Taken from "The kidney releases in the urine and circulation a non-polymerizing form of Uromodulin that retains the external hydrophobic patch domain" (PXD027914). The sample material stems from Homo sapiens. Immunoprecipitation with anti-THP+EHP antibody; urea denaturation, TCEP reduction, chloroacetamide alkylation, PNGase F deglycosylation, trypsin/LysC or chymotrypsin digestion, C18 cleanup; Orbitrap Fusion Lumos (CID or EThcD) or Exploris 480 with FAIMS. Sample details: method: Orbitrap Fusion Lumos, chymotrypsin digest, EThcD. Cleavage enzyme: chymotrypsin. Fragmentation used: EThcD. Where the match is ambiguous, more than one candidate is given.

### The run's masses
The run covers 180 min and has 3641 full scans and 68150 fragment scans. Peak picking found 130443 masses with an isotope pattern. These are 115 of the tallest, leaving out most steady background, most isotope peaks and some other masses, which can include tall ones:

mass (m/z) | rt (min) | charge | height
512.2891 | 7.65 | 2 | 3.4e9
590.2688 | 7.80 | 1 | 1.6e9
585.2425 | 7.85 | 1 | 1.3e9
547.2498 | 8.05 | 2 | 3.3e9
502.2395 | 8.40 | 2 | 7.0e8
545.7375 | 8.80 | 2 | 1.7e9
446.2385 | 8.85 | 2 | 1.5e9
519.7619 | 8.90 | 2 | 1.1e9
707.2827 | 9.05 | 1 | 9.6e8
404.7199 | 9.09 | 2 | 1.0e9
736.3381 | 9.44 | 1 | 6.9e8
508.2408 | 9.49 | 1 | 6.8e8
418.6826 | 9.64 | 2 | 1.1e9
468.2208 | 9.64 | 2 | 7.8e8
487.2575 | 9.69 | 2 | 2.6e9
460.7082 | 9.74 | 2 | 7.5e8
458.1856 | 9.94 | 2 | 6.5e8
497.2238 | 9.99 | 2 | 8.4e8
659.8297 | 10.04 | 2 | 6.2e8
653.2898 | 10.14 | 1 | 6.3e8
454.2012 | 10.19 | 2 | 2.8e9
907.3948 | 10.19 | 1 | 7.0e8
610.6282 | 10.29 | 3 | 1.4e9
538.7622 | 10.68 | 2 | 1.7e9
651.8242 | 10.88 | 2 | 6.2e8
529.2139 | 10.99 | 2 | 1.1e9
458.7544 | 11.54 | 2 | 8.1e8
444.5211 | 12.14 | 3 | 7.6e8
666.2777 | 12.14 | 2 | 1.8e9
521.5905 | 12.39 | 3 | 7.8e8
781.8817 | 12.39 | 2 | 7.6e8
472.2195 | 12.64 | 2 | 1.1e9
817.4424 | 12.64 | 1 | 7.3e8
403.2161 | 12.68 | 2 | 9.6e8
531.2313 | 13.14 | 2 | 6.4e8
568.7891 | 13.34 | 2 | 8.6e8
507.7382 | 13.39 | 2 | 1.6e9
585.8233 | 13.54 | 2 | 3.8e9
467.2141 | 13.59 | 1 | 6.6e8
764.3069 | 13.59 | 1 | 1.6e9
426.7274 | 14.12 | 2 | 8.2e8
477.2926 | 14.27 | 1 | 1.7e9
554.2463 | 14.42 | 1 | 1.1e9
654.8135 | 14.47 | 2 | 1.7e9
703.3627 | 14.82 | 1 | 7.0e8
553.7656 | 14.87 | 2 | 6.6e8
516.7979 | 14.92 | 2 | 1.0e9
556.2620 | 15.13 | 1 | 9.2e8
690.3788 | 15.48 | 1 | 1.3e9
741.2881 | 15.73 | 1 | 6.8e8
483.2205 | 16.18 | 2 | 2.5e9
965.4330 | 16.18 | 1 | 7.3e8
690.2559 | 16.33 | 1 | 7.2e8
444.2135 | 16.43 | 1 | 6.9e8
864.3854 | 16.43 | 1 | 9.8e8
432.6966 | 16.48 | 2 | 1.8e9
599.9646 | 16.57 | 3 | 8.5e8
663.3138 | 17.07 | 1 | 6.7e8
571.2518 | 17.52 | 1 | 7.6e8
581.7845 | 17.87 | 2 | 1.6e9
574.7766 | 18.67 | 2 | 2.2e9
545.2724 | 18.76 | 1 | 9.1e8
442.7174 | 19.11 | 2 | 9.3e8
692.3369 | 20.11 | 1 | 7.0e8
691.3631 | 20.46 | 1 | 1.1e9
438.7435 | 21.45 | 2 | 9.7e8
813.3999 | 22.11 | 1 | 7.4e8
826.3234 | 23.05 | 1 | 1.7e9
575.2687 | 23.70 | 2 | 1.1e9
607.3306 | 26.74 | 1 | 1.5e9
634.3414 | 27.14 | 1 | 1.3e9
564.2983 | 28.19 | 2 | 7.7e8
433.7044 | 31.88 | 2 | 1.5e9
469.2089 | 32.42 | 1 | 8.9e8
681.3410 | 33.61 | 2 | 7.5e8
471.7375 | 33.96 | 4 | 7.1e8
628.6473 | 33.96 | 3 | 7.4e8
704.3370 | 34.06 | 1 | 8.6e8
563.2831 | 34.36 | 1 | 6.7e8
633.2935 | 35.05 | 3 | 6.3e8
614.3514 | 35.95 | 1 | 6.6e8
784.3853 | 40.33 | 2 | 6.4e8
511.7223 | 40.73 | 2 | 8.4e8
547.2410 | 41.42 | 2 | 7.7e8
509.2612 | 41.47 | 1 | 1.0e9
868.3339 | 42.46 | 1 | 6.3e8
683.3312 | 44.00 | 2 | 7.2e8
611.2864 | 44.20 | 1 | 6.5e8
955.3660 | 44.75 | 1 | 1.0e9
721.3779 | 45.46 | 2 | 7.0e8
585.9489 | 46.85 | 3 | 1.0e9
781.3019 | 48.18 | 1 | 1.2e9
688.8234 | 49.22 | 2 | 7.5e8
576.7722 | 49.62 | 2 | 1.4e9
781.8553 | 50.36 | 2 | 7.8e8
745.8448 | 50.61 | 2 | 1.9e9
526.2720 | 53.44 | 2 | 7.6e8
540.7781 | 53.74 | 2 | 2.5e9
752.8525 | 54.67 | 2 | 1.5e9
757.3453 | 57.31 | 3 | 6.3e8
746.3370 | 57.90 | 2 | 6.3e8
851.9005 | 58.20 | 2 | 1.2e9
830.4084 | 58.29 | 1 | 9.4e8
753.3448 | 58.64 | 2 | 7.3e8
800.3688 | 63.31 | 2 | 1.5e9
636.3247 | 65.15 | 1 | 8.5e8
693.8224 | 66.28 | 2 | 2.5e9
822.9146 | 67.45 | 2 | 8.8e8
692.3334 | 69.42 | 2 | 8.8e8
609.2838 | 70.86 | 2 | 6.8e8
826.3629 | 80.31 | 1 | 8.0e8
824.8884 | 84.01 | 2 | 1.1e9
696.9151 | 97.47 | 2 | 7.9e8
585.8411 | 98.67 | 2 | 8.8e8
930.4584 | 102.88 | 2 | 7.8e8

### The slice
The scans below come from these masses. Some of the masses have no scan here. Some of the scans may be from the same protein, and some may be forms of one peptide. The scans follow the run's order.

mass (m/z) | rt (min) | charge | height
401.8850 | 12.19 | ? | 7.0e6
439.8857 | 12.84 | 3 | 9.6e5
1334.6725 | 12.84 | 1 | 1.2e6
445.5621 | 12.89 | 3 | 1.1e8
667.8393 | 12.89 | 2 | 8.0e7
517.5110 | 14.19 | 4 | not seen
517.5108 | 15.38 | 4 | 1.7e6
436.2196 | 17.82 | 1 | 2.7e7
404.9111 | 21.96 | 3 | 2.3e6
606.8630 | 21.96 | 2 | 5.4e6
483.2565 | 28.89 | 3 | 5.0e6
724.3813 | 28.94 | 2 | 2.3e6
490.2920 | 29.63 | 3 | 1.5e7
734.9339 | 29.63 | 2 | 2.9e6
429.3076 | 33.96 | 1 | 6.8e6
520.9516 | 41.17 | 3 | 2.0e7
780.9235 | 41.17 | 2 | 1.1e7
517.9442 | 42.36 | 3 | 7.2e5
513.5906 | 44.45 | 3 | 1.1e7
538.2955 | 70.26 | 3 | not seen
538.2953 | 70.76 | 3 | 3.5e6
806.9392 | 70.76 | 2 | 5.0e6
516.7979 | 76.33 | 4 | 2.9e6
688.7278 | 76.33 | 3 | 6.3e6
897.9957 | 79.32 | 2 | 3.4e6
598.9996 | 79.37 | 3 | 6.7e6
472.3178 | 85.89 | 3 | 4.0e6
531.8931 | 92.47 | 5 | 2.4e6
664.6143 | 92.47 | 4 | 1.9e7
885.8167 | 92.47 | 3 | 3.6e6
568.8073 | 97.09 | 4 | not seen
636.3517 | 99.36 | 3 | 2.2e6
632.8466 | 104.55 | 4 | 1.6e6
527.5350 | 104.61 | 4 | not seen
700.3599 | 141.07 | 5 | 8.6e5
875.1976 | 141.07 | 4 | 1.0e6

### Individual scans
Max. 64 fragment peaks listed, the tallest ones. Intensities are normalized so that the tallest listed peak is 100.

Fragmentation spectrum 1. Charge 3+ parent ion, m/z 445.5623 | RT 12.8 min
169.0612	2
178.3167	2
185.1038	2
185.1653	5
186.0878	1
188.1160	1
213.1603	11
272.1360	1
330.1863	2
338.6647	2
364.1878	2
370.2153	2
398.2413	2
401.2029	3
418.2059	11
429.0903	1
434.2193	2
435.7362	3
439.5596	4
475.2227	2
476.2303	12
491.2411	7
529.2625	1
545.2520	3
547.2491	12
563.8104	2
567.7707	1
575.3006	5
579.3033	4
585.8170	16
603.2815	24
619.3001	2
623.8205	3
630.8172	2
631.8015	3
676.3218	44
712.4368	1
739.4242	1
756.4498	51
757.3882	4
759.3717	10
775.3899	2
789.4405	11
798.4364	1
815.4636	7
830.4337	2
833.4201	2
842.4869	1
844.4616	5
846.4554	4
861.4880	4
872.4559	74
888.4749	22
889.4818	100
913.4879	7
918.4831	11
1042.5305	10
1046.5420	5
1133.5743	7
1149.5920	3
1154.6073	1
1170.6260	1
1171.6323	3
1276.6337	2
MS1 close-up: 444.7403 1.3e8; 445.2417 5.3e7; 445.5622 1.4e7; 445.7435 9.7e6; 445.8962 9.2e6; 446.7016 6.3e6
First choice: QGSQELPREKY, 99%
From: Immunoglobulin heavy constant alpha 1 (IGHA1, P01876) (or a close relative)
Matched peaks: 169.0612 [b2-17], 186.0878 [b2], 418.2059 [c4], 439.5596 [p-18(3+)], 547.2491 [c5], 575.3006 [y9(2+)], 579.3033 [z4], 585.8170 [c10(2+)], 757.3882 [c7], 789.4405 [z6], 913.4879 [c8], 918.4831 [z7], 1042.5305 [c9], 1046.5420 [z8], 1133.5743 [z9], 1149.5920 [y9], 1170.6260 [c10]

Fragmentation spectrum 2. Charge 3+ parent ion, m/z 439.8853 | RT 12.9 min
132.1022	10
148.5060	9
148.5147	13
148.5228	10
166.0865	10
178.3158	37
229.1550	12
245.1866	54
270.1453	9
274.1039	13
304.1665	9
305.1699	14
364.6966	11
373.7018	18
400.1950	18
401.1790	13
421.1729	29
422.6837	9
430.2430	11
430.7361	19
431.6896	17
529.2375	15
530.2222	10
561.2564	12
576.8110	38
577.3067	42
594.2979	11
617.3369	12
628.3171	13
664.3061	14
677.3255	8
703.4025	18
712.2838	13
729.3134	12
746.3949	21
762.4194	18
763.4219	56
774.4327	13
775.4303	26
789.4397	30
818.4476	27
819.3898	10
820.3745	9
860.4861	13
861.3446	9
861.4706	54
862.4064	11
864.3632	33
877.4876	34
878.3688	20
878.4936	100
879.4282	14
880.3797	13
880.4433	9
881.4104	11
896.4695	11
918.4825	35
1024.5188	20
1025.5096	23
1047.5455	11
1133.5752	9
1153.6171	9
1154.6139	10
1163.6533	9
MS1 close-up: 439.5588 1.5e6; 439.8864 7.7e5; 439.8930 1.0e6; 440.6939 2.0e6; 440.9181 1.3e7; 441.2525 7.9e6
Relative to scan 1, this peptide measures about 17.03 Da lighter. Recurring here: scan 1's z6, z7 and z9. Shifted by that mass: scan 1's c4 to 401.1790, c5 to 530.2222, c8 to 896.4695, c9 to 1025.5096, c10 to 1153.6171.
First choice: [Gln->pyro-Glu]-QGSQELPREKY, 95%
From: Immunoglobulin heavy constant alpha 1 (IGHA1, P01876) (or a close relative)
Matched peaks: 401.1790 [c4], 530.2222 [c5], 577.3067 [c10(2+)], 789.4397 [z6], 862.4064 [b8-17], 879.4282 [b8], 896.4695 [c8], 918.4825 [z7], 1025.5096 [c9], 1047.5455 [z8+1], 1133.5752 [z9], 1153.6171 [c10], 1154.6139 [c10 13C]

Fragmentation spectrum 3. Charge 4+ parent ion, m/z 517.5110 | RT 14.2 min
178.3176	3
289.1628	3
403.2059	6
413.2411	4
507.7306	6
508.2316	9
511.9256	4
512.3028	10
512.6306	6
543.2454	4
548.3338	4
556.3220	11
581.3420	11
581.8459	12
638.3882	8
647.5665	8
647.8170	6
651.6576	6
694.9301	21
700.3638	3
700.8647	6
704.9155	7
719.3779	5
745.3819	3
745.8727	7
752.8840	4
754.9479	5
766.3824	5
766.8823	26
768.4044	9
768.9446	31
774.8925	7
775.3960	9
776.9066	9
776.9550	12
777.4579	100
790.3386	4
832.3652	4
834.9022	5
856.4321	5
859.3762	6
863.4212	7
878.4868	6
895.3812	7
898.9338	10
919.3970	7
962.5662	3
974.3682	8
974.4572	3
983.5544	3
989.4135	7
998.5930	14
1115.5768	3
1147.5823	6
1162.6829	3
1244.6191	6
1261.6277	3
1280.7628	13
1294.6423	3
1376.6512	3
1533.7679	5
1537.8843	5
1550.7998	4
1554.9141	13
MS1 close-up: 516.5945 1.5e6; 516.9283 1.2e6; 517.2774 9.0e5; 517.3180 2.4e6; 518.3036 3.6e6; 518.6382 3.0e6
First choice: ASPEETRC[Carbamidomethyl]HFPPKNAGRL, 60%
From: Vasorin (VASN, Q6EMK4), if the peptide is right
Matched peaks: 543.2454 [c9(2+)], 651.6576 [c17(3+)], 768.4044 [y13-18(2+)], 834.9022 [c14(2+)], 898.9338 [c16(2+)], 983.5544 [z9]

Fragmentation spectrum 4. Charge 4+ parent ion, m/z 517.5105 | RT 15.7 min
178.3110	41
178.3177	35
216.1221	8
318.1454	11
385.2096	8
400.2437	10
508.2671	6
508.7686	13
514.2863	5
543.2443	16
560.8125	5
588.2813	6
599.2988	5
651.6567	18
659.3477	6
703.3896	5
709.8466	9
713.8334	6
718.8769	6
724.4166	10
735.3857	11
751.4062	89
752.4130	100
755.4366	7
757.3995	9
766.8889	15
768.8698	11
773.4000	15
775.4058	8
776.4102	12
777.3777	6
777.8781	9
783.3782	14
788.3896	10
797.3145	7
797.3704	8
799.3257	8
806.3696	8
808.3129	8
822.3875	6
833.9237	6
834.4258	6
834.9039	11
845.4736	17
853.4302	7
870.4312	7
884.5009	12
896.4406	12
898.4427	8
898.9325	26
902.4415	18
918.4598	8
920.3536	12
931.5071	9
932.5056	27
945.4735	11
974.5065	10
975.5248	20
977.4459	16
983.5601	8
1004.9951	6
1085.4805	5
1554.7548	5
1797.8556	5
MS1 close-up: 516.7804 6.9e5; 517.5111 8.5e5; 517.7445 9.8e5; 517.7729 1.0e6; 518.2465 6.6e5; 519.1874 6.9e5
First choice: ASPEETRC[Carbamidomethyl]HFPPKNAGRL, 99%
From: Vasorin (VASN, Q6EMK4)
Matched peaks: 400.2437 [z4], 514.2863 [z5], 543.2443 [c9(2+)], 560.8125 [z10(2+)], 599.2988 [z15(3+)], 651.6567 [c17(3+)], 713.8334 [c12(2+)], 718.8769 [z12(2+)], 777.8781 [c13(2+)], 788.3896 [c7], 833.9237 [z14(2+)], 834.4258 [z14(2+) 13C], 834.9039 [c14(2+)], 898.4427 [z15(2+)], 898.9325 [c16(2+)], 983.5601 [z9], 1085.4805 [c9], 1554.7548 [c13]

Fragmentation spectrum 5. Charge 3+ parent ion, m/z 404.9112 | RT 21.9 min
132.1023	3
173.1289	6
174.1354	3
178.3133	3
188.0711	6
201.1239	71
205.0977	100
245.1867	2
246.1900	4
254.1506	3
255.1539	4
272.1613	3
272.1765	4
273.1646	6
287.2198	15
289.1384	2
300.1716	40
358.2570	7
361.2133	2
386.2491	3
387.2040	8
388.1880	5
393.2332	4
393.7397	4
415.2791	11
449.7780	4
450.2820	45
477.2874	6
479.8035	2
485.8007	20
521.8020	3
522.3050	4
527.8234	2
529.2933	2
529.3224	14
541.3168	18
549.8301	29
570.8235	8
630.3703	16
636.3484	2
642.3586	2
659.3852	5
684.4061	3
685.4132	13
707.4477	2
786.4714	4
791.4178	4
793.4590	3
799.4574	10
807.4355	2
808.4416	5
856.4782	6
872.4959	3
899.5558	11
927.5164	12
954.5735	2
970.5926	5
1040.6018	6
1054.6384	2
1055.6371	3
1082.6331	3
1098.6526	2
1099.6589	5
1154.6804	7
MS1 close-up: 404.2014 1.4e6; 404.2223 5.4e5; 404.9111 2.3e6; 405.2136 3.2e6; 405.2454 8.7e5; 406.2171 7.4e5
First choice: RLAGNTRIAQL, 99%
From: Vasorin (VASN, Q6EMK4)
Matched peaks: 132.1023 [y1], 174.1354 [c1], 287.2198 [c2], 358.2570 [c3], 393.7397 [c7(2+)], 415.2791 [c4], 450.2820 [c8(2+)], 477.2874 [b9(2+)], 485.8007 [c9(2+)], 529.3224 [c5], 541.3168 [b10(2+)], 549.8301 [c10(2+)], 630.3703 [c6], 684.4061 [y6-17], 685.4132 [z6], 786.4714 [c7], 799.4574 [z7], 856.4782 [z8], 872.4959 [y8], 899.5558 [c8], 927.5164 [z9], 970.5926 [c9], 1040.6018 [z10], 1098.6526 [c10]

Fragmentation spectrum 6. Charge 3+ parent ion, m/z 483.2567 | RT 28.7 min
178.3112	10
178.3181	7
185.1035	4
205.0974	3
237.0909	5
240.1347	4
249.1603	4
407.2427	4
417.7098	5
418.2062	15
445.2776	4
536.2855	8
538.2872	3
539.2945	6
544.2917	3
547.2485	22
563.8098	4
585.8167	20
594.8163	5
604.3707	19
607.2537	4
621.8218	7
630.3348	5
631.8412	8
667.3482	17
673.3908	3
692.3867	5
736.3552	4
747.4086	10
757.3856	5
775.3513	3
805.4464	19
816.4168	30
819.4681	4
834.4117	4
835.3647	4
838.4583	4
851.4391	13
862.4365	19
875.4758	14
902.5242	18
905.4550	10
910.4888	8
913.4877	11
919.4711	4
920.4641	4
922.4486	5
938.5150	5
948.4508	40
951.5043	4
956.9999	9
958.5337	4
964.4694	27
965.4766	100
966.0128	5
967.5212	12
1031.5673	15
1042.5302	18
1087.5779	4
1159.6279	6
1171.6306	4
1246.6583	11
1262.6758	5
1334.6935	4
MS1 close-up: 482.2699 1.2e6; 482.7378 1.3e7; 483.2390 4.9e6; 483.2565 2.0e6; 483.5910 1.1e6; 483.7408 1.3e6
Compared with scan 1, this peptide measures about 113.08 Da heavier. Recurring here: that scan's c4, c5, c7, c8, c9 and c10(2+). Moved by the same mass, divided by the ion's charge: that scan's y9 to 1262.6758 (y10 here), y9(2+) to 631.8412 (y10(2+) here), z4 to 692.3867 (z5 here), z6 to 902.5242 (z7 here), z7 to 1031.5673 (z8 here).
First choice: QGSQELPREKYL, 99%
From: Immunoglobulin heavy constant alpha 1 (IGHA1, P01876) (or a close relative)
Matched peaks: 407.2427 [z3], 418.2062 [c4], 536.2855 [z4], 547.2485 [c5], 585.8167 [c10(2+)], 631.8412 [y10(2+)], 667.3482 [c11(2+)], 692.3867 [z5], 757.3856 [c7], 902.5242 [z7], 913.4877 [c8], 1031.5673 [z8], 1042.5302 [c9], 1159.6279 [z9], 1246.6583 [z10], 1262.6758 [y10]

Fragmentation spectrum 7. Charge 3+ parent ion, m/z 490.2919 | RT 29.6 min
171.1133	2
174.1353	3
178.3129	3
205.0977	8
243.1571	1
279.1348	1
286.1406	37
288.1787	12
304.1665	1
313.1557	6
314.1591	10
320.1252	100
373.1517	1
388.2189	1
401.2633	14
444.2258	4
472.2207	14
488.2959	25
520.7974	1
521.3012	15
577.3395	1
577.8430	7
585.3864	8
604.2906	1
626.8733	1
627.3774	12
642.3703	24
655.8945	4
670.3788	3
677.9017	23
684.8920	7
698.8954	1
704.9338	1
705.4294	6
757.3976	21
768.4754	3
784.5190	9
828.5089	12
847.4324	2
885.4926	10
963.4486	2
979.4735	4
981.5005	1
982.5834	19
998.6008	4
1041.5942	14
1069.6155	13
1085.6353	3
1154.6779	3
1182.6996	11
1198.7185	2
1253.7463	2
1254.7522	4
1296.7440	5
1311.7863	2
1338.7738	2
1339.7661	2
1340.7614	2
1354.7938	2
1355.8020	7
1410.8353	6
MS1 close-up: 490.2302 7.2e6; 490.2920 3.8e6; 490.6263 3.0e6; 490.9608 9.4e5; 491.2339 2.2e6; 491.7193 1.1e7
First choice: RNLSGPDKRLVTL, 99%
From: Vasorin (VASN, Q6EMK4)
Matched peaks: 174.1353 [c1], 243.1571 [a2], 288.1787 [c2], 304.1665 [b6-18(2+)], 401.2633 [c3], 488.2959 [c4], 521.3012 [c9(2+)], 577.8430 [c10(2+)], 585.3864 [z5], 627.3774 [c11(2+)], 642.3703 [c6], 677.9017 [c12(2+)], 757.3976 [c7], 828.5089 [z7], 885.4926 [c8], 982.5834 [z9], 998.6008 [y9], 1041.5942 [c9], 1069.6155 [z10], 1085.6353 [y10], 1154.6779 [c10], 1182.6996 [z11], 1198.7185 [y11], 1253.7463 [c11], 1296.7440 [z12], 1354.7938 [c12]

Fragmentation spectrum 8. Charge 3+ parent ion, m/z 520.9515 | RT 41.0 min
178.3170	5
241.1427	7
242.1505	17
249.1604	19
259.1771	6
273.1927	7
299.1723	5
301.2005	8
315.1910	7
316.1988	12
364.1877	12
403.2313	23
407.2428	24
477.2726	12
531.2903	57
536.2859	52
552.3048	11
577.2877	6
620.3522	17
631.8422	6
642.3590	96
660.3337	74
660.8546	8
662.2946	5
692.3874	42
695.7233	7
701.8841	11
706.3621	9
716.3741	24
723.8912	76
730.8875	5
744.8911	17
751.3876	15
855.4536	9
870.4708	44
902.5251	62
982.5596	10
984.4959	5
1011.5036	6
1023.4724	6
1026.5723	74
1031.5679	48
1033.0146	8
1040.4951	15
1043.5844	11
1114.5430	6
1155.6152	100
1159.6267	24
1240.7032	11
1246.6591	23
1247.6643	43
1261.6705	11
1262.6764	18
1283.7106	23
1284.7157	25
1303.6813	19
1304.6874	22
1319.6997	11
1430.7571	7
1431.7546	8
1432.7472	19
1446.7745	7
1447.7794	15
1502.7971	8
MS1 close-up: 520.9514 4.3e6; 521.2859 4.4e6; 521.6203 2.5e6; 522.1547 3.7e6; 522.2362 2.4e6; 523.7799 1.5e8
Relative to scan 6, the neutral mass is about 113.08 Da heavier. Shared peaks include scan 6's y10(2+), z3, z4, z5, z7, z8, z9 and z10. Moved by the same mass: scan 6's c4 to 531.2903 (c5 here), c5 to 660.3337 (c6 here), c7 to 870.4708 (c8 here), c8 to 1026.5723 (c9 here), c9 to 1155.6152 (c10 here).
First choice: LQGSQELPREKYL, 99%
From: Immunoglobulin heavy constant alpha 1 (IGHA1, P01876) (or a close relative)
Matched peaks: 242.1505 [b2], 259.1771 [c2], 299.1723 [b3], 315.1910 [c3-1], 316.1988 [c3], 403.2313 [c4], 407.2428 [z3], 531.2903 [c5], 536.2859 [z4], 552.3048 [y4], 631.8422 [y10(2+)], 642.3590 [c11(2+)], 660.3337 [c6], 692.3874 [z5], 716.3741 [z12(2+)], 723.8912 [c12(2+)], 870.4708 [c8], 902.5251 [z7], 1026.5723 [c9], 1031.5679 [z8], 1155.6152 [c10], 1159.6267 [z9], 1246.6591 [z10], 1247.6643 [z10+1], 1262.6764 [y10], 1283.7106 [c11], 1284.7157 [c11 13C], 1303.6813 [z11], 1304.6874 [z11+1], 1319.6997 [y11], 1432.7472 [z12+1], 1446.7745 [c12]

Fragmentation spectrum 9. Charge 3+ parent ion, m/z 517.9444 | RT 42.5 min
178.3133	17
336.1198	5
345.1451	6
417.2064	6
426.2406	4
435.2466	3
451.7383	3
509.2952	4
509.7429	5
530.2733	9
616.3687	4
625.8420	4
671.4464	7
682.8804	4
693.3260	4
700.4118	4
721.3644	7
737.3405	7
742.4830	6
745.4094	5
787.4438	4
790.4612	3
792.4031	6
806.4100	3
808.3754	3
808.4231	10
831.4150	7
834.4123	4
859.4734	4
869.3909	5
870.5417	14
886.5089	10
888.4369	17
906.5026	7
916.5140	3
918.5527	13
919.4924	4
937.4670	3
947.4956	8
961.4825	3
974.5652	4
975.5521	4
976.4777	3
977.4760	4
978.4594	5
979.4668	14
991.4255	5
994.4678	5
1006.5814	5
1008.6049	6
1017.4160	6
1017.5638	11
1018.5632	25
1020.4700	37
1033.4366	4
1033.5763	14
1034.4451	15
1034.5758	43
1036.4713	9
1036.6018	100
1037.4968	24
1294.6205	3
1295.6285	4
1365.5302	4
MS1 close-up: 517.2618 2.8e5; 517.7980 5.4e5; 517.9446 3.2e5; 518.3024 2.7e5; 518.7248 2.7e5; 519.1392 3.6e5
First choice: IKEVEERPAPTPW, 90%
From: Actin-related protein 2/3 complex subunit 1B (ARPC1B, O15143)
Matched peaks: 616.3687 [c5], 625.8420 [b11(2+)], 682.8804 [c12(2+)], 745.4094 [c6], 808.4231 [z7], 937.4670 [z8], 1294.6205 [z11], 1295.6285 [z11+1]

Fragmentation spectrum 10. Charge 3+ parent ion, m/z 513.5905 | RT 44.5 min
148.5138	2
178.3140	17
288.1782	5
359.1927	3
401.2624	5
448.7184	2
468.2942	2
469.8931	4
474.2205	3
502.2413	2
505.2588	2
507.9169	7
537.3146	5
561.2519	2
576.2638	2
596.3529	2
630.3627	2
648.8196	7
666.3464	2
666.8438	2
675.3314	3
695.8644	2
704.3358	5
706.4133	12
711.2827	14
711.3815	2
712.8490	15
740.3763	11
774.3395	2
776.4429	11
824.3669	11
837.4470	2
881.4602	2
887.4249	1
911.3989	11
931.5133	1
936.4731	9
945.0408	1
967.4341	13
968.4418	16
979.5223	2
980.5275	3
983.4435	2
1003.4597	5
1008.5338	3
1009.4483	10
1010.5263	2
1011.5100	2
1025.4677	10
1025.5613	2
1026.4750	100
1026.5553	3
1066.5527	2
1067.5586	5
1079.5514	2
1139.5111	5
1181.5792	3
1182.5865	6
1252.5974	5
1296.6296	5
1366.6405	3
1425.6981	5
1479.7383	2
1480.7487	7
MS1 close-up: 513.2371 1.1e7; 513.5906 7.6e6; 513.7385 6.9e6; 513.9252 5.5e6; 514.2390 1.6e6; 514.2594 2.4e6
First choice: no confident match

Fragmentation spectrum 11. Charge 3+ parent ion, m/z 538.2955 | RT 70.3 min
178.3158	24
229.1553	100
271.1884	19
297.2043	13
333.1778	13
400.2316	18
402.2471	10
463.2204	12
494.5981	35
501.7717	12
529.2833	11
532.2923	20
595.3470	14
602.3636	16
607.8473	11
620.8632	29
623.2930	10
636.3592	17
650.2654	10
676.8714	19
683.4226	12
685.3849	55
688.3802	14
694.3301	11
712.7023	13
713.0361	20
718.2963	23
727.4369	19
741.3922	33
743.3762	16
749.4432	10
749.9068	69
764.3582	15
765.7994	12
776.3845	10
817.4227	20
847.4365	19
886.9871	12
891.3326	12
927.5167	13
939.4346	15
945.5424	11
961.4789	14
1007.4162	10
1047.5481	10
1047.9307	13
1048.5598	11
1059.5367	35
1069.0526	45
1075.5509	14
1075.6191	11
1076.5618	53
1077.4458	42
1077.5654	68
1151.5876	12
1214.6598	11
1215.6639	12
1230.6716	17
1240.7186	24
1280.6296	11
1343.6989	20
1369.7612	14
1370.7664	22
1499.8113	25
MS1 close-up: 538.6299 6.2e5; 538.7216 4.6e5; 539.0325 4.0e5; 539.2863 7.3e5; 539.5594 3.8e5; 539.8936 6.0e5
First choice: RPEVHLLPPPSEEL, 99%
From: Immunoglobulin heavy constant alpha 1 (IGHA1, P01876) (or a close relative)
Matched peaks: 271.1884 [c2], 400.2316 [c3], 532.2923 [p-18(3+)], 620.8632 [c11(2+)], 636.3592 [c5], 676.8714 [b12(2+)], 685.3849 [c12(2+)], 741.3922 [b13(2+)], 749.4432 [c6], 749.9068 [c13(2+)], 1214.6598 [z11], 1215.6639 [z11+1], 1230.6716 [y11], 1240.7186 [c11], 1343.6989 [z12], 1369.7612 [c12], 1370.7664 [c12 13C]

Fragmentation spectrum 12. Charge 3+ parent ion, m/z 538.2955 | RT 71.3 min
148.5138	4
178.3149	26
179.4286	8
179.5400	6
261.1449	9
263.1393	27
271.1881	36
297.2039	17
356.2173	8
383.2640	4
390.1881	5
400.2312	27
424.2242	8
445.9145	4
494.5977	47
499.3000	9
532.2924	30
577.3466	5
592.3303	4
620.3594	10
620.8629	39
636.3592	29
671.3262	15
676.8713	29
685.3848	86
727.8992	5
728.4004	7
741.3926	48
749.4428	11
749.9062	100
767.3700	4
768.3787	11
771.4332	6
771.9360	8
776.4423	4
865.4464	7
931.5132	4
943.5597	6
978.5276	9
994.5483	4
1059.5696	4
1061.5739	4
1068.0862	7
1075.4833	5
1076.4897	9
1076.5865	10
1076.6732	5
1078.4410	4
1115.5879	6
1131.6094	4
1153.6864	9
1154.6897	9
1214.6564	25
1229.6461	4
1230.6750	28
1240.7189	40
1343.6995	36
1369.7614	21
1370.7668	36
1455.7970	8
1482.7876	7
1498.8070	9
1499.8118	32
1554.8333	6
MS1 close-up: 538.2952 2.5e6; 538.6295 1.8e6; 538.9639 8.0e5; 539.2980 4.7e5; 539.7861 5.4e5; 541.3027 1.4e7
The same precursor as scan 11. Recurring here: that scan's c11, c11(2+), c12, c12(2+), c13(2+), y11, z11 and z12.
First choice: RPEVHLLPPPSEEL, 98%
From: Immunoglobulin heavy constant alpha 1 (IGHA1, P01876) (or a close relative)
Matched peaks: 261.1449 [y2], 271.1881 [c2], 390.1881 [y3], 400.2312 [c3], 499.3000 [c4], 532.2924 [p-18(3+)], 577.3466 [c10(2+)], 620.8629 [c11(2+)], 636.3592 [c5], 671.3262 [y6], 676.8713 [b12(2+)], 685.3848 [c12(2+)], 741.3926 [b13(2+)], 749.4428 [c6], 749.9062 [c13(2+)], 768.3787 [y7], 865.4464 [z8], 978.5276 [z9], 994.5483 [y9], 1115.5879 [z10], 1131.6094 [y10], 1153.6864 [c10], 1154.6897 [c10 13C], 1214.6564 [z11], 1230.6750 [y11], 1240.7189 [c11], 1343.6995 [z12], 1369.7614 [c12], 1498.8070 [c13]

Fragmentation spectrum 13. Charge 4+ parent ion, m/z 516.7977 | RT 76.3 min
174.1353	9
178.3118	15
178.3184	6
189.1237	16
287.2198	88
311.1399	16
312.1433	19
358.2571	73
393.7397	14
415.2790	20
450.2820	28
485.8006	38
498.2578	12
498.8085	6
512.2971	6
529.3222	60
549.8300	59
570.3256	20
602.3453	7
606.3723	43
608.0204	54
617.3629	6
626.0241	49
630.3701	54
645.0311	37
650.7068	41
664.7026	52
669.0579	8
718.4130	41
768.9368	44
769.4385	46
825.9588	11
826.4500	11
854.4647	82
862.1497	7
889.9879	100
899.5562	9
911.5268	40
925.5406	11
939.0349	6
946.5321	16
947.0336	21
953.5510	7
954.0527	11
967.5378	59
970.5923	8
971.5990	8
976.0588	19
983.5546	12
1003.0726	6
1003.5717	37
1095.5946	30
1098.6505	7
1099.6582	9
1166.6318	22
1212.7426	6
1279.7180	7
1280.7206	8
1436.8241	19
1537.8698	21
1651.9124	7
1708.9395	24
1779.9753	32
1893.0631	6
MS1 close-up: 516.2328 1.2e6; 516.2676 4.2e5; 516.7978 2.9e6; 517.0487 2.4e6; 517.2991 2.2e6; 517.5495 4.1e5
Against scan 5, the neutral mass is about 851.45 Da heavier. The peaks in common include scan 5's c6, c7(2+), c8, c8(2+), c9, c9(2+), c10 and c10(2+). Moved by the same mass: that scan's y1 to 983.5546 (y9 here).
First choice: RLAGNTRIAQLRPEDLAGL, 99%
From: Vasorin (VASN, Q6EMK4)
Matched peaks: 174.1353 [c1], 189.1237 [y2], 287.2198 [c2], 358.2571 [c3], 393.7397 [c7(2+)], 415.2790 [c4], 450.2820 [c8(2+)], 485.8006 [c9(2+)], 512.2971 [b5], 529.3222 [c5], 549.8300 [c10(2+)], 570.3256 [c15(3+)], 602.3453 [b16(3+)], 606.3723 [c11(2+)], 608.0204 [c16(3+)], 626.0241 [b17(3+)], 630.3701 [c6], 645.0311 [b18(3+)], 650.7068 [c18(3+)], 718.4130 [z13(2+)], 768.9368 [z14(2+)], 769.4385 [b7], 825.9588 [z15(2+)], 889.9879 [z17(2+)], 899.5562 [c8], 911.5268 [c16(2+)], 946.5321 [z18(2+)], 947.0336 [z18(2+) 13C], 967.5378 [z9], 970.5923 [c9], 971.5990 [c9 13C], 983.5546 [y9], 1095.5946 [z10], 1098.6505 [c10], 1099.6582 [c10 13C], 1166.6318 [z11], 1279.7180 [z12], 1280.7206 [z12+1], 1436.8241 [z13+1], 1537.8698 [z14+1], 1651.9124 [z15+1], 1708.9395 [z16+1], 1779.9753 [z17+1], 1893.0631 [z18+1]

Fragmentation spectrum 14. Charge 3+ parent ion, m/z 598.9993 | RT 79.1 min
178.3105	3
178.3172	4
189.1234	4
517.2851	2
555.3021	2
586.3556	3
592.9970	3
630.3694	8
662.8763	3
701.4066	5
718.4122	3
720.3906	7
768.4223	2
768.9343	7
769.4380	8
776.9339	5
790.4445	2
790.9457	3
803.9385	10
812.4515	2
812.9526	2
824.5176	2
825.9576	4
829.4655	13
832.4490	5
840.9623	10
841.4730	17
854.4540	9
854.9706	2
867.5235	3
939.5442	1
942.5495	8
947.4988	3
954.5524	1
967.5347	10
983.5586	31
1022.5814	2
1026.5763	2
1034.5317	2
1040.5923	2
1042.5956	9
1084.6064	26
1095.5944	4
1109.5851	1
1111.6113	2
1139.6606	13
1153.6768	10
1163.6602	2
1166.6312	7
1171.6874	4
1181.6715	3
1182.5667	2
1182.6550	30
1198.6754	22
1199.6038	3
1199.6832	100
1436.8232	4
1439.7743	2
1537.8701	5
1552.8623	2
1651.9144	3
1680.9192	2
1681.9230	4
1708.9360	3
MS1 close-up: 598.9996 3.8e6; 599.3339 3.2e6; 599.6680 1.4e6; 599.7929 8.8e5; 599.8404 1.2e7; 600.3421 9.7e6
Compared with scan 13, this peptide measures about 269.19 Da lighter. Shared peaks include scan 13's y2, y9, z9, z10, z11, z13(2+), z14(2+) and z15(2+). Moved by the same mass: that scan's c8 to 630.3694 (c6 here), c9 to 701.4066 (c7 here), c10 to 829.4655 (c8 here).
First choice: AGNTRIAQLRPEDLAGL, 99%
From: Vasorin (VASN, Q6EMK4)
Matched peaks: 189.1234 [y2], 517.2851 [c5], 592.9970 [p-18(3+)], 630.3694 [c6], 662.8763 [c12(2+)], 701.4066 [c7], 718.4122 [z13(2+)], 720.3906 [c13(2+)], 768.4223 [b14(2+)], 768.9343 [z14(2+)], 769.4380 [z14(2+) 13C], 803.9385 [b15(2+)], 825.9576 [z15(2+)], 829.4655 [c8], 832.4490 [b16(2+)], 840.9623 [c16(2+)], 854.4540 [z8], 942.5495 [c9], 967.5347 [z9], 983.5586 [y9], 1095.5944 [z10], 1111.6113 [y10], 1166.6312 [z11], 1182.6550 [y11], 1436.8232 [z13+1], 1439.7743 [c13], 1537.8701 [z14+1], 1651.9144 [z15+1], 1680.9192 [c16], 1708.9360 [z16+1]

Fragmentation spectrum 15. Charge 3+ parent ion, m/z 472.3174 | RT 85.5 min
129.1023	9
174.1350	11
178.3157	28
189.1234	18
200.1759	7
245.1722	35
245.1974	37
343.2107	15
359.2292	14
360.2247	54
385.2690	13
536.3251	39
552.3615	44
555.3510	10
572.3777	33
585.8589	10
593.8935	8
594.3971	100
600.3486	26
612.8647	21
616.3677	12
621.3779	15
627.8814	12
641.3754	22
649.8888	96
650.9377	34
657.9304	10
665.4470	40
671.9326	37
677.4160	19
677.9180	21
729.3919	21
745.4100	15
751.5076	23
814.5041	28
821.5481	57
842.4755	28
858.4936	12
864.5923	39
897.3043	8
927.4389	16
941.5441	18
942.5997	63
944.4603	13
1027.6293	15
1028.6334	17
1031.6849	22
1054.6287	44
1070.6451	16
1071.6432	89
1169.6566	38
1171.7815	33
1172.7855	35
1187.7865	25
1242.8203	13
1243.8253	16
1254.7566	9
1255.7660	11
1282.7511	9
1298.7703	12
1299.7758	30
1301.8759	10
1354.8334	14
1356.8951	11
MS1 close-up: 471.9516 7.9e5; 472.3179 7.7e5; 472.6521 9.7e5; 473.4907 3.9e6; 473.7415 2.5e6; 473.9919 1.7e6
First choice: RALPPLRLPRLL, 99%
From: Vasorin (VASN, Q6EMK4)
Matched peaks: 174.1350 [c1], 245.1722 [c2], 385.2690 [z3], 552.3615 [c5], 650.9377 [c11(2+)], 665.4470 [c6], 751.5076 [z6], 821.5481 [c7], 864.5923 [z7], 1031.6849 [c9], 1171.7815 [z10], 1172.7855 [z10+1], 1242.8203 [z11], 1243.8253 [z11+1]
Probable co-eluting peptide: KVDLVLEKEVAGL [z=3] - 189.1234 [y2], 359.2292 [y4], 555.3510 [b5], 616.3677 [y6], 745.4100 [y7], 858.4936 [y8], 1070.6451 [y10]

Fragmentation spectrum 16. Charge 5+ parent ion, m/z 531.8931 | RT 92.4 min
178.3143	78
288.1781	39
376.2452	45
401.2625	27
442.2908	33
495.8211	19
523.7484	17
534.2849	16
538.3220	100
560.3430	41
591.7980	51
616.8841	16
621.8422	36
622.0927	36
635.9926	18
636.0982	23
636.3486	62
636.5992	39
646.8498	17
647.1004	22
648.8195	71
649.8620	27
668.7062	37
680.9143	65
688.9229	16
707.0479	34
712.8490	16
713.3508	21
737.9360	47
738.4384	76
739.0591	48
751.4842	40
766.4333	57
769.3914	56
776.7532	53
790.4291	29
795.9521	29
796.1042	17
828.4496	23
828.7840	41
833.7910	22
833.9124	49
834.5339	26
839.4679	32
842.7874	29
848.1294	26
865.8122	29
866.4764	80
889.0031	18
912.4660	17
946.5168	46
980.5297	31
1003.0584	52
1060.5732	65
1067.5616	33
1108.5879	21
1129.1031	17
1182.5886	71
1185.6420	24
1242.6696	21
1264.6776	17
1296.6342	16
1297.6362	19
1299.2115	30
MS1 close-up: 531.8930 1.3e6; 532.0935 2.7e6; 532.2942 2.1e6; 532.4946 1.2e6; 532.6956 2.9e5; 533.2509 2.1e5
First choice: RNLHDLDVSDNQLERVPPVIRGL, 99%
From: Vasorin (VASN, Q6EMK4)
Matched peaks: 288.1781 [c2], 376.2452 [y7(2+)], 401.2625 [c3], 442.2908 [z4], 495.8211 [z9(2+)], 534.2849 [c9(2+)], 538.3220 [c4], 560.3430 [z10(2+)], 591.7980 [c10(2+)], 616.8841 [z11(2+)], 636.3486 [y17(3+)], 648.8195 [c11(2+)], 668.7062 [z18(3+)], 680.9143 [z12(2+)], 688.9229 [y12(2+)], 707.0479 [z19(3+)], 712.8490 [c12(2+)], 713.3508 [c12(2+) 13C], 737.9360 [z13(2+)], 738.4384 [z13(2+) 13C], 739.0591 [c19(3+)], 751.4842 [y7], 766.4333 [c6], 769.3914 [c13(2+)], 776.7532 [c20(3+)], 790.4291 [z21(3+)], 828.4496 [z22(3+)], 828.7840 [c21(3+)], 833.7910 [y22(3+)], 833.9124 [c14(2+)], 834.5339 [z8], 980.5297 [c8], 1067.5616 [c9], 1182.5886 [c10], 1242.6696 [c21(2+)], 1296.6342 [c11], 1297.6362 [c11 13C]

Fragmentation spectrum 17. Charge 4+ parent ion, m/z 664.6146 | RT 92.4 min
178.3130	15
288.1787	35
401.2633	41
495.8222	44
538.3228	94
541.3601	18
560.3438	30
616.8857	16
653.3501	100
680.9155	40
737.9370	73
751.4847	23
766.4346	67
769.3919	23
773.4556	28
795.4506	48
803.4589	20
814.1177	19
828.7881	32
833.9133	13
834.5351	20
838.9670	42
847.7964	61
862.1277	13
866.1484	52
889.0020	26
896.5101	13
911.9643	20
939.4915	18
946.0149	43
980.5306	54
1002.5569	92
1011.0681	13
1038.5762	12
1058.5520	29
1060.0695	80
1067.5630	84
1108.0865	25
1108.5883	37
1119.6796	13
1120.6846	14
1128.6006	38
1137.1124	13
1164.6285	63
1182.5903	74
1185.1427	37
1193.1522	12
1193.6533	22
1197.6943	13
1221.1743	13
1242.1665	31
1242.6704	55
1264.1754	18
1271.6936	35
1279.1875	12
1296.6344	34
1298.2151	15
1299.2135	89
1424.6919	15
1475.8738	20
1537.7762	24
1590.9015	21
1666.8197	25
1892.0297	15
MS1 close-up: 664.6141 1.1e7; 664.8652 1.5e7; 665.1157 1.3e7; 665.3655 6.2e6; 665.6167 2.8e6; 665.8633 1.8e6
Same neutral mass as scan 16, at another charge and at about the same time. Shared peaks include scan 16's c21(3+), y7, z8, z9(2+), z10(2+), z11(2+), z12(2+) and z13(2+).
First choice: RNLHDLDVSDNQLERVPPVIRGL, 99%
From: Vasorin (VASN, Q6EMK4)
Matched peaks: 288.1787 [c2], 401.2633 [c3], 495.8222 [z9(2+)], 538.3228 [c4], 541.3601 [z5], 560.3438 [z10(2+)], 616.8857 [z11(2+)], 653.3501 [c5], 680.9155 [z12(2+)], 737.9370 [z13(2+)], 751.4847 [y7], 766.4346 [c6], 769.3919 [c13(2+)], 795.4506 [z14(2+)], 803.4589 [y14(2+)], 828.7881 [c21(3+)], 833.9133 [c14(2+)], 834.5351 [z8], 838.9670 [z15(2+)], 847.7964 [c22(3+)], 896.5101 [y16(2+)], 911.9643 [c15(2+)], 946.0149 [z17(2+)], 980.5306 [c8], 1002.5569 [z18(2+)], 1058.5520 [c18(2+)], 1060.0695 [z19(2+)], 1067.5630 [c9], 1108.0865 [c19(2+)], 1108.5883 [c19(2+) 13C], 1119.6796 [z10], 1120.6846 [z10+1], 1128.6006 [z20(2+)], 1164.6285 [c20(2+)], 1182.5903 [c10], 1185.1427 [z21(2+)], 1193.1522 [y21(2+)], 1193.6533 [y21(2+) 13C], 1242.1665 [z22(2+)], 1242.6704 [c21(2+)], 1296.6344 [c11], 1424.6919 [c12], 1475.8738 [z13+1], 1537.7762 [c13], 1590.9015 [z14+1], 1666.8197 [c14], 1892.0297 [z17+1]

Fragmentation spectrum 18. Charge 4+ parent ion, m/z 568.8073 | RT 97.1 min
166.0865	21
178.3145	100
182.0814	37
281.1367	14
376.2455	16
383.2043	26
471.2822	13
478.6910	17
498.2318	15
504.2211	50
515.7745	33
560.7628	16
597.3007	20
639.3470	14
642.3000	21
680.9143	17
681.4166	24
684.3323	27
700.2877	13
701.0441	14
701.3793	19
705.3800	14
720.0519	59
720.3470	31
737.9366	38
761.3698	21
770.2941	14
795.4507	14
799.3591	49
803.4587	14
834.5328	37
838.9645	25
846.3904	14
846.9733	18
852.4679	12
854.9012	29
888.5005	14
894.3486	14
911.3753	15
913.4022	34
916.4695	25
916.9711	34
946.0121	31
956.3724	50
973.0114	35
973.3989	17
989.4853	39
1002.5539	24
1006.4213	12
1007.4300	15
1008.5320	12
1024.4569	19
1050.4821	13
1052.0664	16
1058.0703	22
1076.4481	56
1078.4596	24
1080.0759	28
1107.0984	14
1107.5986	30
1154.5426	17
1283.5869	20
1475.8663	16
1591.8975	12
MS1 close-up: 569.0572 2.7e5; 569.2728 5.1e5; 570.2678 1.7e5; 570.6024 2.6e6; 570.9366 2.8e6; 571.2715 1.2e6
Relative to scan 16, the neutral mass is about 383.23 Da lighter. Shared peaks include scan 16's y7(2+), z8, z12(2+) and z13(2+). Shifted by that mass: that scan's c6 to 383.2043 (c3 here), c8 to 597.3007 (c5 here), c9 to 684.3323 (c6 here), c10 to 799.3591 (c7 here), c11 to 913.4022 (c8 here).
First choice: HDLDVSDNQLERVPPVIRGL, 99%
From: Vasorin (VASN, Q6EMK4)
Matched peaks: 376.2455 [y7(2+)], 383.2043 [c3], 498.2318 [c4], 597.3007 [c5], 642.3000 [c11(2+)], 680.9143 [z12(2+)], 681.4166 [z12(2+) 13C], 684.3323 [c6], 701.0441 [c18(3+)], 701.3793 [c18(3+) 13C], 720.0519 [c19(3+)], 720.3470 [c12(2+)], 737.9366 [z13(2+)], 761.3698 [b13(2+)], 795.4507 [z14(2+)], 799.3591 [c7], 803.4587 [y14(2+)], 834.5328 [z8], 838.9645 [z15(2+)], 846.9733 [y15(2+)], 888.5005 [z16(2+)], 913.4022 [c8], 916.4695 [c16(2+)], 916.9711 [c16(2+) 13C], 946.0121 [z17(2+)], 973.0114 [c17(2+)], 1002.5539 [z18(2+)], 1006.4213 [b9-18], 1154.5426 [c10], 1283.5869 [c11], 1475.8663 [z13+1]

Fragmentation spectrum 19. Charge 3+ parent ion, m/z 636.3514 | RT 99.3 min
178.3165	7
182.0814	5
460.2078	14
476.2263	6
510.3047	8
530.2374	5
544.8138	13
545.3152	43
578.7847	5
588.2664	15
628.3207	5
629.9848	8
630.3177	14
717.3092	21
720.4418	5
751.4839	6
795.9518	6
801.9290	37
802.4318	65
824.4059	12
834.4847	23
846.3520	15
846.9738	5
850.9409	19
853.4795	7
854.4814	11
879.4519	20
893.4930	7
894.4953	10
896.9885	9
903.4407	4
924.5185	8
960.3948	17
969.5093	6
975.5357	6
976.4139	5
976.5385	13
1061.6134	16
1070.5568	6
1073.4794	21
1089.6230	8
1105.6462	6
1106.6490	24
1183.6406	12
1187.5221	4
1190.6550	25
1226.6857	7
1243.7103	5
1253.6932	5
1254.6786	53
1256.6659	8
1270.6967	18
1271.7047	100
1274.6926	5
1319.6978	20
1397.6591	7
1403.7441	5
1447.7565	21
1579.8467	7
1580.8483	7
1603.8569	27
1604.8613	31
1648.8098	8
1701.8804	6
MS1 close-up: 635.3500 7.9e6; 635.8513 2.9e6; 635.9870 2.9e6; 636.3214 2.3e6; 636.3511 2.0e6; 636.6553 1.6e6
First choice: DVSDNQLERVPPVIRGL, 90%
From: Vasorin (VASN, Q6EMK4)
Matched peaks: 578.7847 [b10(2+)], 751.4839 [y7], 846.9738 [y15(2+)], 896.9885 [c16(2+)], 1579.8467 [c14], 1580.8483 [c14 13C], 1701.8804 [b15-17]

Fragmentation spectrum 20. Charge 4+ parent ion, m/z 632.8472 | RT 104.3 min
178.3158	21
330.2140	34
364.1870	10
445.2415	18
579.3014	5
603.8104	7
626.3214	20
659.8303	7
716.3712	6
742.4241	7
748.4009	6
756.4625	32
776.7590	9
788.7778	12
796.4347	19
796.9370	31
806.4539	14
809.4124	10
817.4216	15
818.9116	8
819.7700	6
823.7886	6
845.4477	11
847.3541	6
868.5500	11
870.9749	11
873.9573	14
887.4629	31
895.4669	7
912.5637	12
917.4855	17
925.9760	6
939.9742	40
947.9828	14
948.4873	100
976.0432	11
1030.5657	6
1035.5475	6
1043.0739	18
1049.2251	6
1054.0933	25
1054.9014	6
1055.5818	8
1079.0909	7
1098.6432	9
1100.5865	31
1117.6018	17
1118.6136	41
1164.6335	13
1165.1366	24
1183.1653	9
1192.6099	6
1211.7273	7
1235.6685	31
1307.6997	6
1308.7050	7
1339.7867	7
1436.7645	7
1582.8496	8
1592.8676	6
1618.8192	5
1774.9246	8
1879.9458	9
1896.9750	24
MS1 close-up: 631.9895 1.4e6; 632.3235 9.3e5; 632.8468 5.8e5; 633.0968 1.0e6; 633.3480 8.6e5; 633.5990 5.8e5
First choice: SPKDVLVRWLQGSQELPREKY, 99%
From: Immunoglobulin heavy constant alpha 1 (IGHA1, P01876) (or a close relative)
Matched peaks: 330.2140 [c3], 445.2415 [c4], 579.3014 [z4], 603.8104 [y10(2+)], 659.8303 [z11(2+)], 716.3712 [z12(2+)], 742.4241 [c13(2+)], 756.4625 [c7], 776.7590 [z19(3+)], 788.7778 [c20(3+)], 806.4539 [c14(2+)], 809.4124 [z13(2+)], 817.4216 [y13(2+)], 870.9749 [c15(2+)], 887.4629 [z14(2+)], 895.4669 [y14(2+)], 912.5637 [c8], 976.0432 [c17(2+)], 1043.0739 [z17(2+)], 1054.0933 [c18(2+)], 1098.6432 [c9], 1100.5865 [z18(2+)], 1118.6136 [c19(2+)], 1164.6335 [z19(2+)], 1165.1366 [b20-18(2+)], 1211.7273 [c10], 1339.7867 [c11], 1618.8192 [z13+1], 1774.9246 [z14+1]

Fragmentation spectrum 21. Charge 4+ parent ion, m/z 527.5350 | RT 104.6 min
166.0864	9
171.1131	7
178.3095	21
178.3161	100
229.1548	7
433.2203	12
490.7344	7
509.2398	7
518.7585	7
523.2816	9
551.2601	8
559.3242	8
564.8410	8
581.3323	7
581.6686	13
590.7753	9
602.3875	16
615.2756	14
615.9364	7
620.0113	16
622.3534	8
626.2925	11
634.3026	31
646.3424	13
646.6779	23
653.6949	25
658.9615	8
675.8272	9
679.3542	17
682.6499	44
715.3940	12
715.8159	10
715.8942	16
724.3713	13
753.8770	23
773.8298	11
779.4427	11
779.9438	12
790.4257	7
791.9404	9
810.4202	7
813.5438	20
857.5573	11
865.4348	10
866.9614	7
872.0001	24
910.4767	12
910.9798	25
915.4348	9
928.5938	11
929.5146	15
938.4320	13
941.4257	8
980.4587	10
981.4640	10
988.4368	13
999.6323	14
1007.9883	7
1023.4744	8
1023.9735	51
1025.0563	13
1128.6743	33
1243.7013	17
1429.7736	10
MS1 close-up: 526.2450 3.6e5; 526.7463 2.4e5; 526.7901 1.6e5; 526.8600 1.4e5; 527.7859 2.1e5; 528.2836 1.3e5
First choice: AVTSILRVAAEDWKKGDTF, 99%
From: Immunoglobulin heavy constant alpha 1 (IGHA1, P01876)
Matched peaks: 166.0864 [y1], 171.1131 [b2], 433.2203 [z7(2+)], 490.7344 [z8(2+)], 523.2816 [p-17(4+)], 551.2601 [z5], 564.8410 [c11(2+)], 581.6686 [c16(3+)], 590.7753 [z10(2+)], 602.3875 [c6], 620.0113 [c17(3+)], 622.3534 [c12(2+)], 626.2925 [z11(2+)], 634.3026 [y11(2+)], 646.3424 [y17(3+)], 646.6779 [y17(3+) 13C], 653.6949 [c18(3+)], 675.8272 [z12(2+)], 679.3542 [z6], 715.3940 [c13(2+)], 715.8942 [c13(2+) 13C], 753.8770 [z13(2+)], 779.4427 [c14(2+)], 779.9438 [c14(2+) 13C], 810.4202 [z14(2+)], 857.5573 [c8], 865.4348 [z7], 866.9614 [z15(2+)], 872.0001 [c16(2+)], 910.4767 [z16(2+)], 910.9798 [z16(2+) 13C], 928.5938 [c9], 929.5146 [c17(2+)], 980.4587 [z8], 981.4640 [z8+1], 999.6323 [c10], 1128.6743 [c11], 1243.7013 [c12], 1429.7736 [c13]

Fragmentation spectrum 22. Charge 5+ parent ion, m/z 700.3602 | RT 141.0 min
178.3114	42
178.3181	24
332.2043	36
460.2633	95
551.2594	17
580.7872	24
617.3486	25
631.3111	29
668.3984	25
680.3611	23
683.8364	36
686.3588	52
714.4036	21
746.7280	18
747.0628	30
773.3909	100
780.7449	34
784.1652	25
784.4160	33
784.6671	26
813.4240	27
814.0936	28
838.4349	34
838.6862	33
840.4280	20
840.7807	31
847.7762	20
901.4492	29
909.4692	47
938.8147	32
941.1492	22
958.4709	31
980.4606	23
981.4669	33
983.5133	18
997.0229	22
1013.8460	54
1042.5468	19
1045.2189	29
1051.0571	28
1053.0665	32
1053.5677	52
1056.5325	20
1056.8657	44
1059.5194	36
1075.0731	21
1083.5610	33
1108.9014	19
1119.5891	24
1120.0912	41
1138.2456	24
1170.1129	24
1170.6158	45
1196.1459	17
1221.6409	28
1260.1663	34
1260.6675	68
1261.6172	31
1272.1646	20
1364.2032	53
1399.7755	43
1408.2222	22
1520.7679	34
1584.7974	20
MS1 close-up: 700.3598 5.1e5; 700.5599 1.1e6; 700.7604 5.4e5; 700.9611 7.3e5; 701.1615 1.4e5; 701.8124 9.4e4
Against scan 21, this peptide measures about 1390.65 Da heavier. The peaks in common include scan 21's z5 and z8. Moved by the same mass, divided by the ion's charge: that scan's c11(2+) to 1260.1663 (c24(2+) here), c16(3+) to 1045.2189 (c29(3+) here), c17(3+) to 1083.5610 (c30(3+) here).
First choice: ASRQEPSQGTTTFAVTSILRVAAEDWKKGDTF, 99%
From: Immunoglobulin heavy constant alpha 1 (IGHA1, P01876)
Matched peaks: 332.2043 [c3], 460.2633 [c4], 551.2594 [z5], 580.7872 [c11(2+)], 631.3111 [c12(2+)], 680.3611 [z6+1], 683.8364 [y12(2+)], 686.3588 [c6], 746.7280 [z20(3+)], 747.0628 [z20(3+) 13C], 773.3909 [c7], 814.0936 [z22(3+)], 840.4280 [c16(2+)], 847.7762 [z23(3+)], 901.4492 [c8], 909.4692 [z25(3+)], 958.4709 [c9], 980.4606 [z8], 981.4669 [z8+1], 983.5133 [c27(3+)], 997.0229 [c19(2+)], 1013.8460 [z28(3+)], 1045.2189 [c29(3+)], 1056.5325 [z29(3+)], 1056.8657 [z29(3+) 13C], 1059.5194 [c10], 1075.0731 [c20(2+)], 1083.5610 [c30(3+)], 1119.5891 [z20(2+)], 1120.0912 [z20(2+) 13C], 1170.1129 [z21(2+)], 1170.6158 [z21(2+) 13C], 1260.1663 [c24(2+)], 1260.6675 [c24(2+) 13C], 1261.6172 [c12]

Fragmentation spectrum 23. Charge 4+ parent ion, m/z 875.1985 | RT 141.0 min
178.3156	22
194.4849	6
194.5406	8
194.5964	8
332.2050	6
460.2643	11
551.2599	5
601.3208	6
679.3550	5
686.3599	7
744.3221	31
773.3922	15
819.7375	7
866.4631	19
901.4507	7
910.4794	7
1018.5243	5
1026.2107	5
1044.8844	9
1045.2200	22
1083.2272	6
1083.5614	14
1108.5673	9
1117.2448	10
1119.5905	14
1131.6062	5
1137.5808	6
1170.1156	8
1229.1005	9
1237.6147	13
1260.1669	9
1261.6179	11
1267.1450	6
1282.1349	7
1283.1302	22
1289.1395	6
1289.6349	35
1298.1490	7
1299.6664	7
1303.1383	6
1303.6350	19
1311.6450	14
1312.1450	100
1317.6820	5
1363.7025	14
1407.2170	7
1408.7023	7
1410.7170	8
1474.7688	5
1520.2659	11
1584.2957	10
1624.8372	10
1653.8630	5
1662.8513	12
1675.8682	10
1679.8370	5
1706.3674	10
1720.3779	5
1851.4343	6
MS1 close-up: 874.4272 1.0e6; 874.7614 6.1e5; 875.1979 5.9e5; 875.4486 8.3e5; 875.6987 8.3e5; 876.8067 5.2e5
Same neutral mass as scan 22, at another charge and at about the same time. Recurring here: that scan's c8, c12, c24(2+), c29(3+), c30(3+), z5, z20(2+) and z21(2+).
First choice: ASRQEPSQGTTTFAVTSILRVAAEDWKKGDTF, 99%
From: Immunoglobulin heavy constant alpha 1 (IGHA1, P01876)
Matched peaks: 332.2050 [c3], 460.2643 [c4], 551.2599 [z5], 679.3550 [z6], 686.3599 [c6], 773.3922 [c7], 866.4631 [y15-17(2+)], 901.4507 [c8], 910.4794 [z16(2+)], 1026.2107 [c28(3+)], 1045.2200 [c29(3+)], 1083.5614 [c30(3+)], 1108.5673 [z30(3+)], 1117.2448 [c31(3+)], 1119.5905 [z20(2+)], 1137.5808 [z31(3+)], 1170.1156 [z21(2+)], 1260.1669 [c24(2+)], 1261.6179 [c12], 1299.6664 [z24(2+)], 1317.6820 [c25(2+)], 1363.7025 [z25(2+)], 1407.2170 [z26(2+)], 1410.7170 [c26(2+)], 1474.7688 [c27(2+)], 1520.2659 [z28(2+)], 1584.2957 [z29(2+)], 1624.8372 [c30(2+)], 1679.8370 [c16]

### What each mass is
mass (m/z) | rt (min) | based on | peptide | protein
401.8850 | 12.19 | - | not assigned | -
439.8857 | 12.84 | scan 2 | [Gln->pyro-Glu]-QGSQELPREKY | IGHA1 (or a close relative)
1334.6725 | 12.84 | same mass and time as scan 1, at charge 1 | QGSQELPREKY | IGHA1 (or a close relative)
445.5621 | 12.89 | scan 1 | QGSQELPREKY | IGHA1 (or a close relative)
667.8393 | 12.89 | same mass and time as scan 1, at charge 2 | QGSQELPREKY | IGHA1 (or a close relative)
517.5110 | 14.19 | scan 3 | ASPEETRC[Carbamidomethyl]HFPPKNAGRL (uncertain) | VASN, if the peptide is right
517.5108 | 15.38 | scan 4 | ASPEETRC[Carbamidomethyl]HFPPKNAGRL | VASN
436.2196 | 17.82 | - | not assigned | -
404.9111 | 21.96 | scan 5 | RLAGNTRIAQL | VASN
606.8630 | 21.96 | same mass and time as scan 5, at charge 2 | RLAGNTRIAQL | VASN
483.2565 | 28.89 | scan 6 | QGSQELPREKYL | IGHA1 (or a close relative)
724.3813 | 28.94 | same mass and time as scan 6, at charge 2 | QGSQELPREKYL | IGHA1 (or a close relative)
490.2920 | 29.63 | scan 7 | RNLSGPDKRLVTL | VASN
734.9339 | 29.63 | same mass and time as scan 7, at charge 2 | RNLSGPDKRLVTL | VASN
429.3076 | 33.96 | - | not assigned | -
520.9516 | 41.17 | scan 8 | LQGSQELPREKYL | IGHA1 (or a close relative)
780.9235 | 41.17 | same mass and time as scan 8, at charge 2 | LQGSQELPREKYL | IGHA1 (or a close relative)
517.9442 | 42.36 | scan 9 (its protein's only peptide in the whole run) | IKEVEERPAPTPW | ARPC1B (rests on one peptide)
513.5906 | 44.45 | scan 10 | not assigned | -
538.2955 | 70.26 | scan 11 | RPEVHLLPPPSEEL | IGHA1 (or a close relative)
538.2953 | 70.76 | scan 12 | RPEVHLLPPPSEEL | IGHA1 (or a close relative)
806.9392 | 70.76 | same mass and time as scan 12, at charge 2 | RPEVHLLPPPSEEL | IGHA1 (or a close relative)
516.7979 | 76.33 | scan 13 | RLAGNTRIAQLRPEDLAGL | VASN
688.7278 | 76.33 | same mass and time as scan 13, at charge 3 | RLAGNTRIAQLRPEDLAGL | VASN
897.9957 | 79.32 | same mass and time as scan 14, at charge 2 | AGNTRIAQLRPEDLAGL | VASN
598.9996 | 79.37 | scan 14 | AGNTRIAQLRPEDLAGL | VASN
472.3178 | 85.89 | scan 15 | RALPPLRLPRLL | VASN
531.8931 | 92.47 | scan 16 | RNLHDLDVSDNQLERVPPVIRGL | VASN
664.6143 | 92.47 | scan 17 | RNLHDLDVSDNQLERVPPVIRGL | VASN
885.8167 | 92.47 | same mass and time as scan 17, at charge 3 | RNLHDLDVSDNQLERVPPVIRGL | VASN
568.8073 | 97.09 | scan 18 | HDLDVSDNQLERVPPVIRGL | VASN
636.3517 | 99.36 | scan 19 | DVSDNQLERVPPVIRGL | VASN
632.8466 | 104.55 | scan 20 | SPKDVLVRWLQGSQELPREKY | IGHA1 (or a close relative)
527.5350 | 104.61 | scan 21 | AVTSILRVAAEDWKKGDTF | IGHA1
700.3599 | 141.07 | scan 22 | ASRQEPSQGTTTFAVTSILRVAAEDWKKGDTF | IGHA1
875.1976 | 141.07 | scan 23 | ASRQEPSQGTTTFAVTSILRVAAEDWKKGDTF | IGHA1

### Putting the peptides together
- Scans 1, 2, 6, 8, 11, 12, 20, 21, 22 and 23: 7 peptides of Immunoglobulin heavy constant alpha 1 (IGHA1, P01876). These scans cover residues 227-240, 256-277 and 280-311 of its 398 residues. 5 of the peptides could also come from a close relative.
- Scans 4, 5, 7, 13, 14, 15, 16, 17, 18 and 19: 9 peptides of Vasorin (VASN, Q6EMK4). These scans cover residues 161-172, 216-238, 245-263, 321-338 and 499-511 of its 673 residues. Scan 3 may belong here too.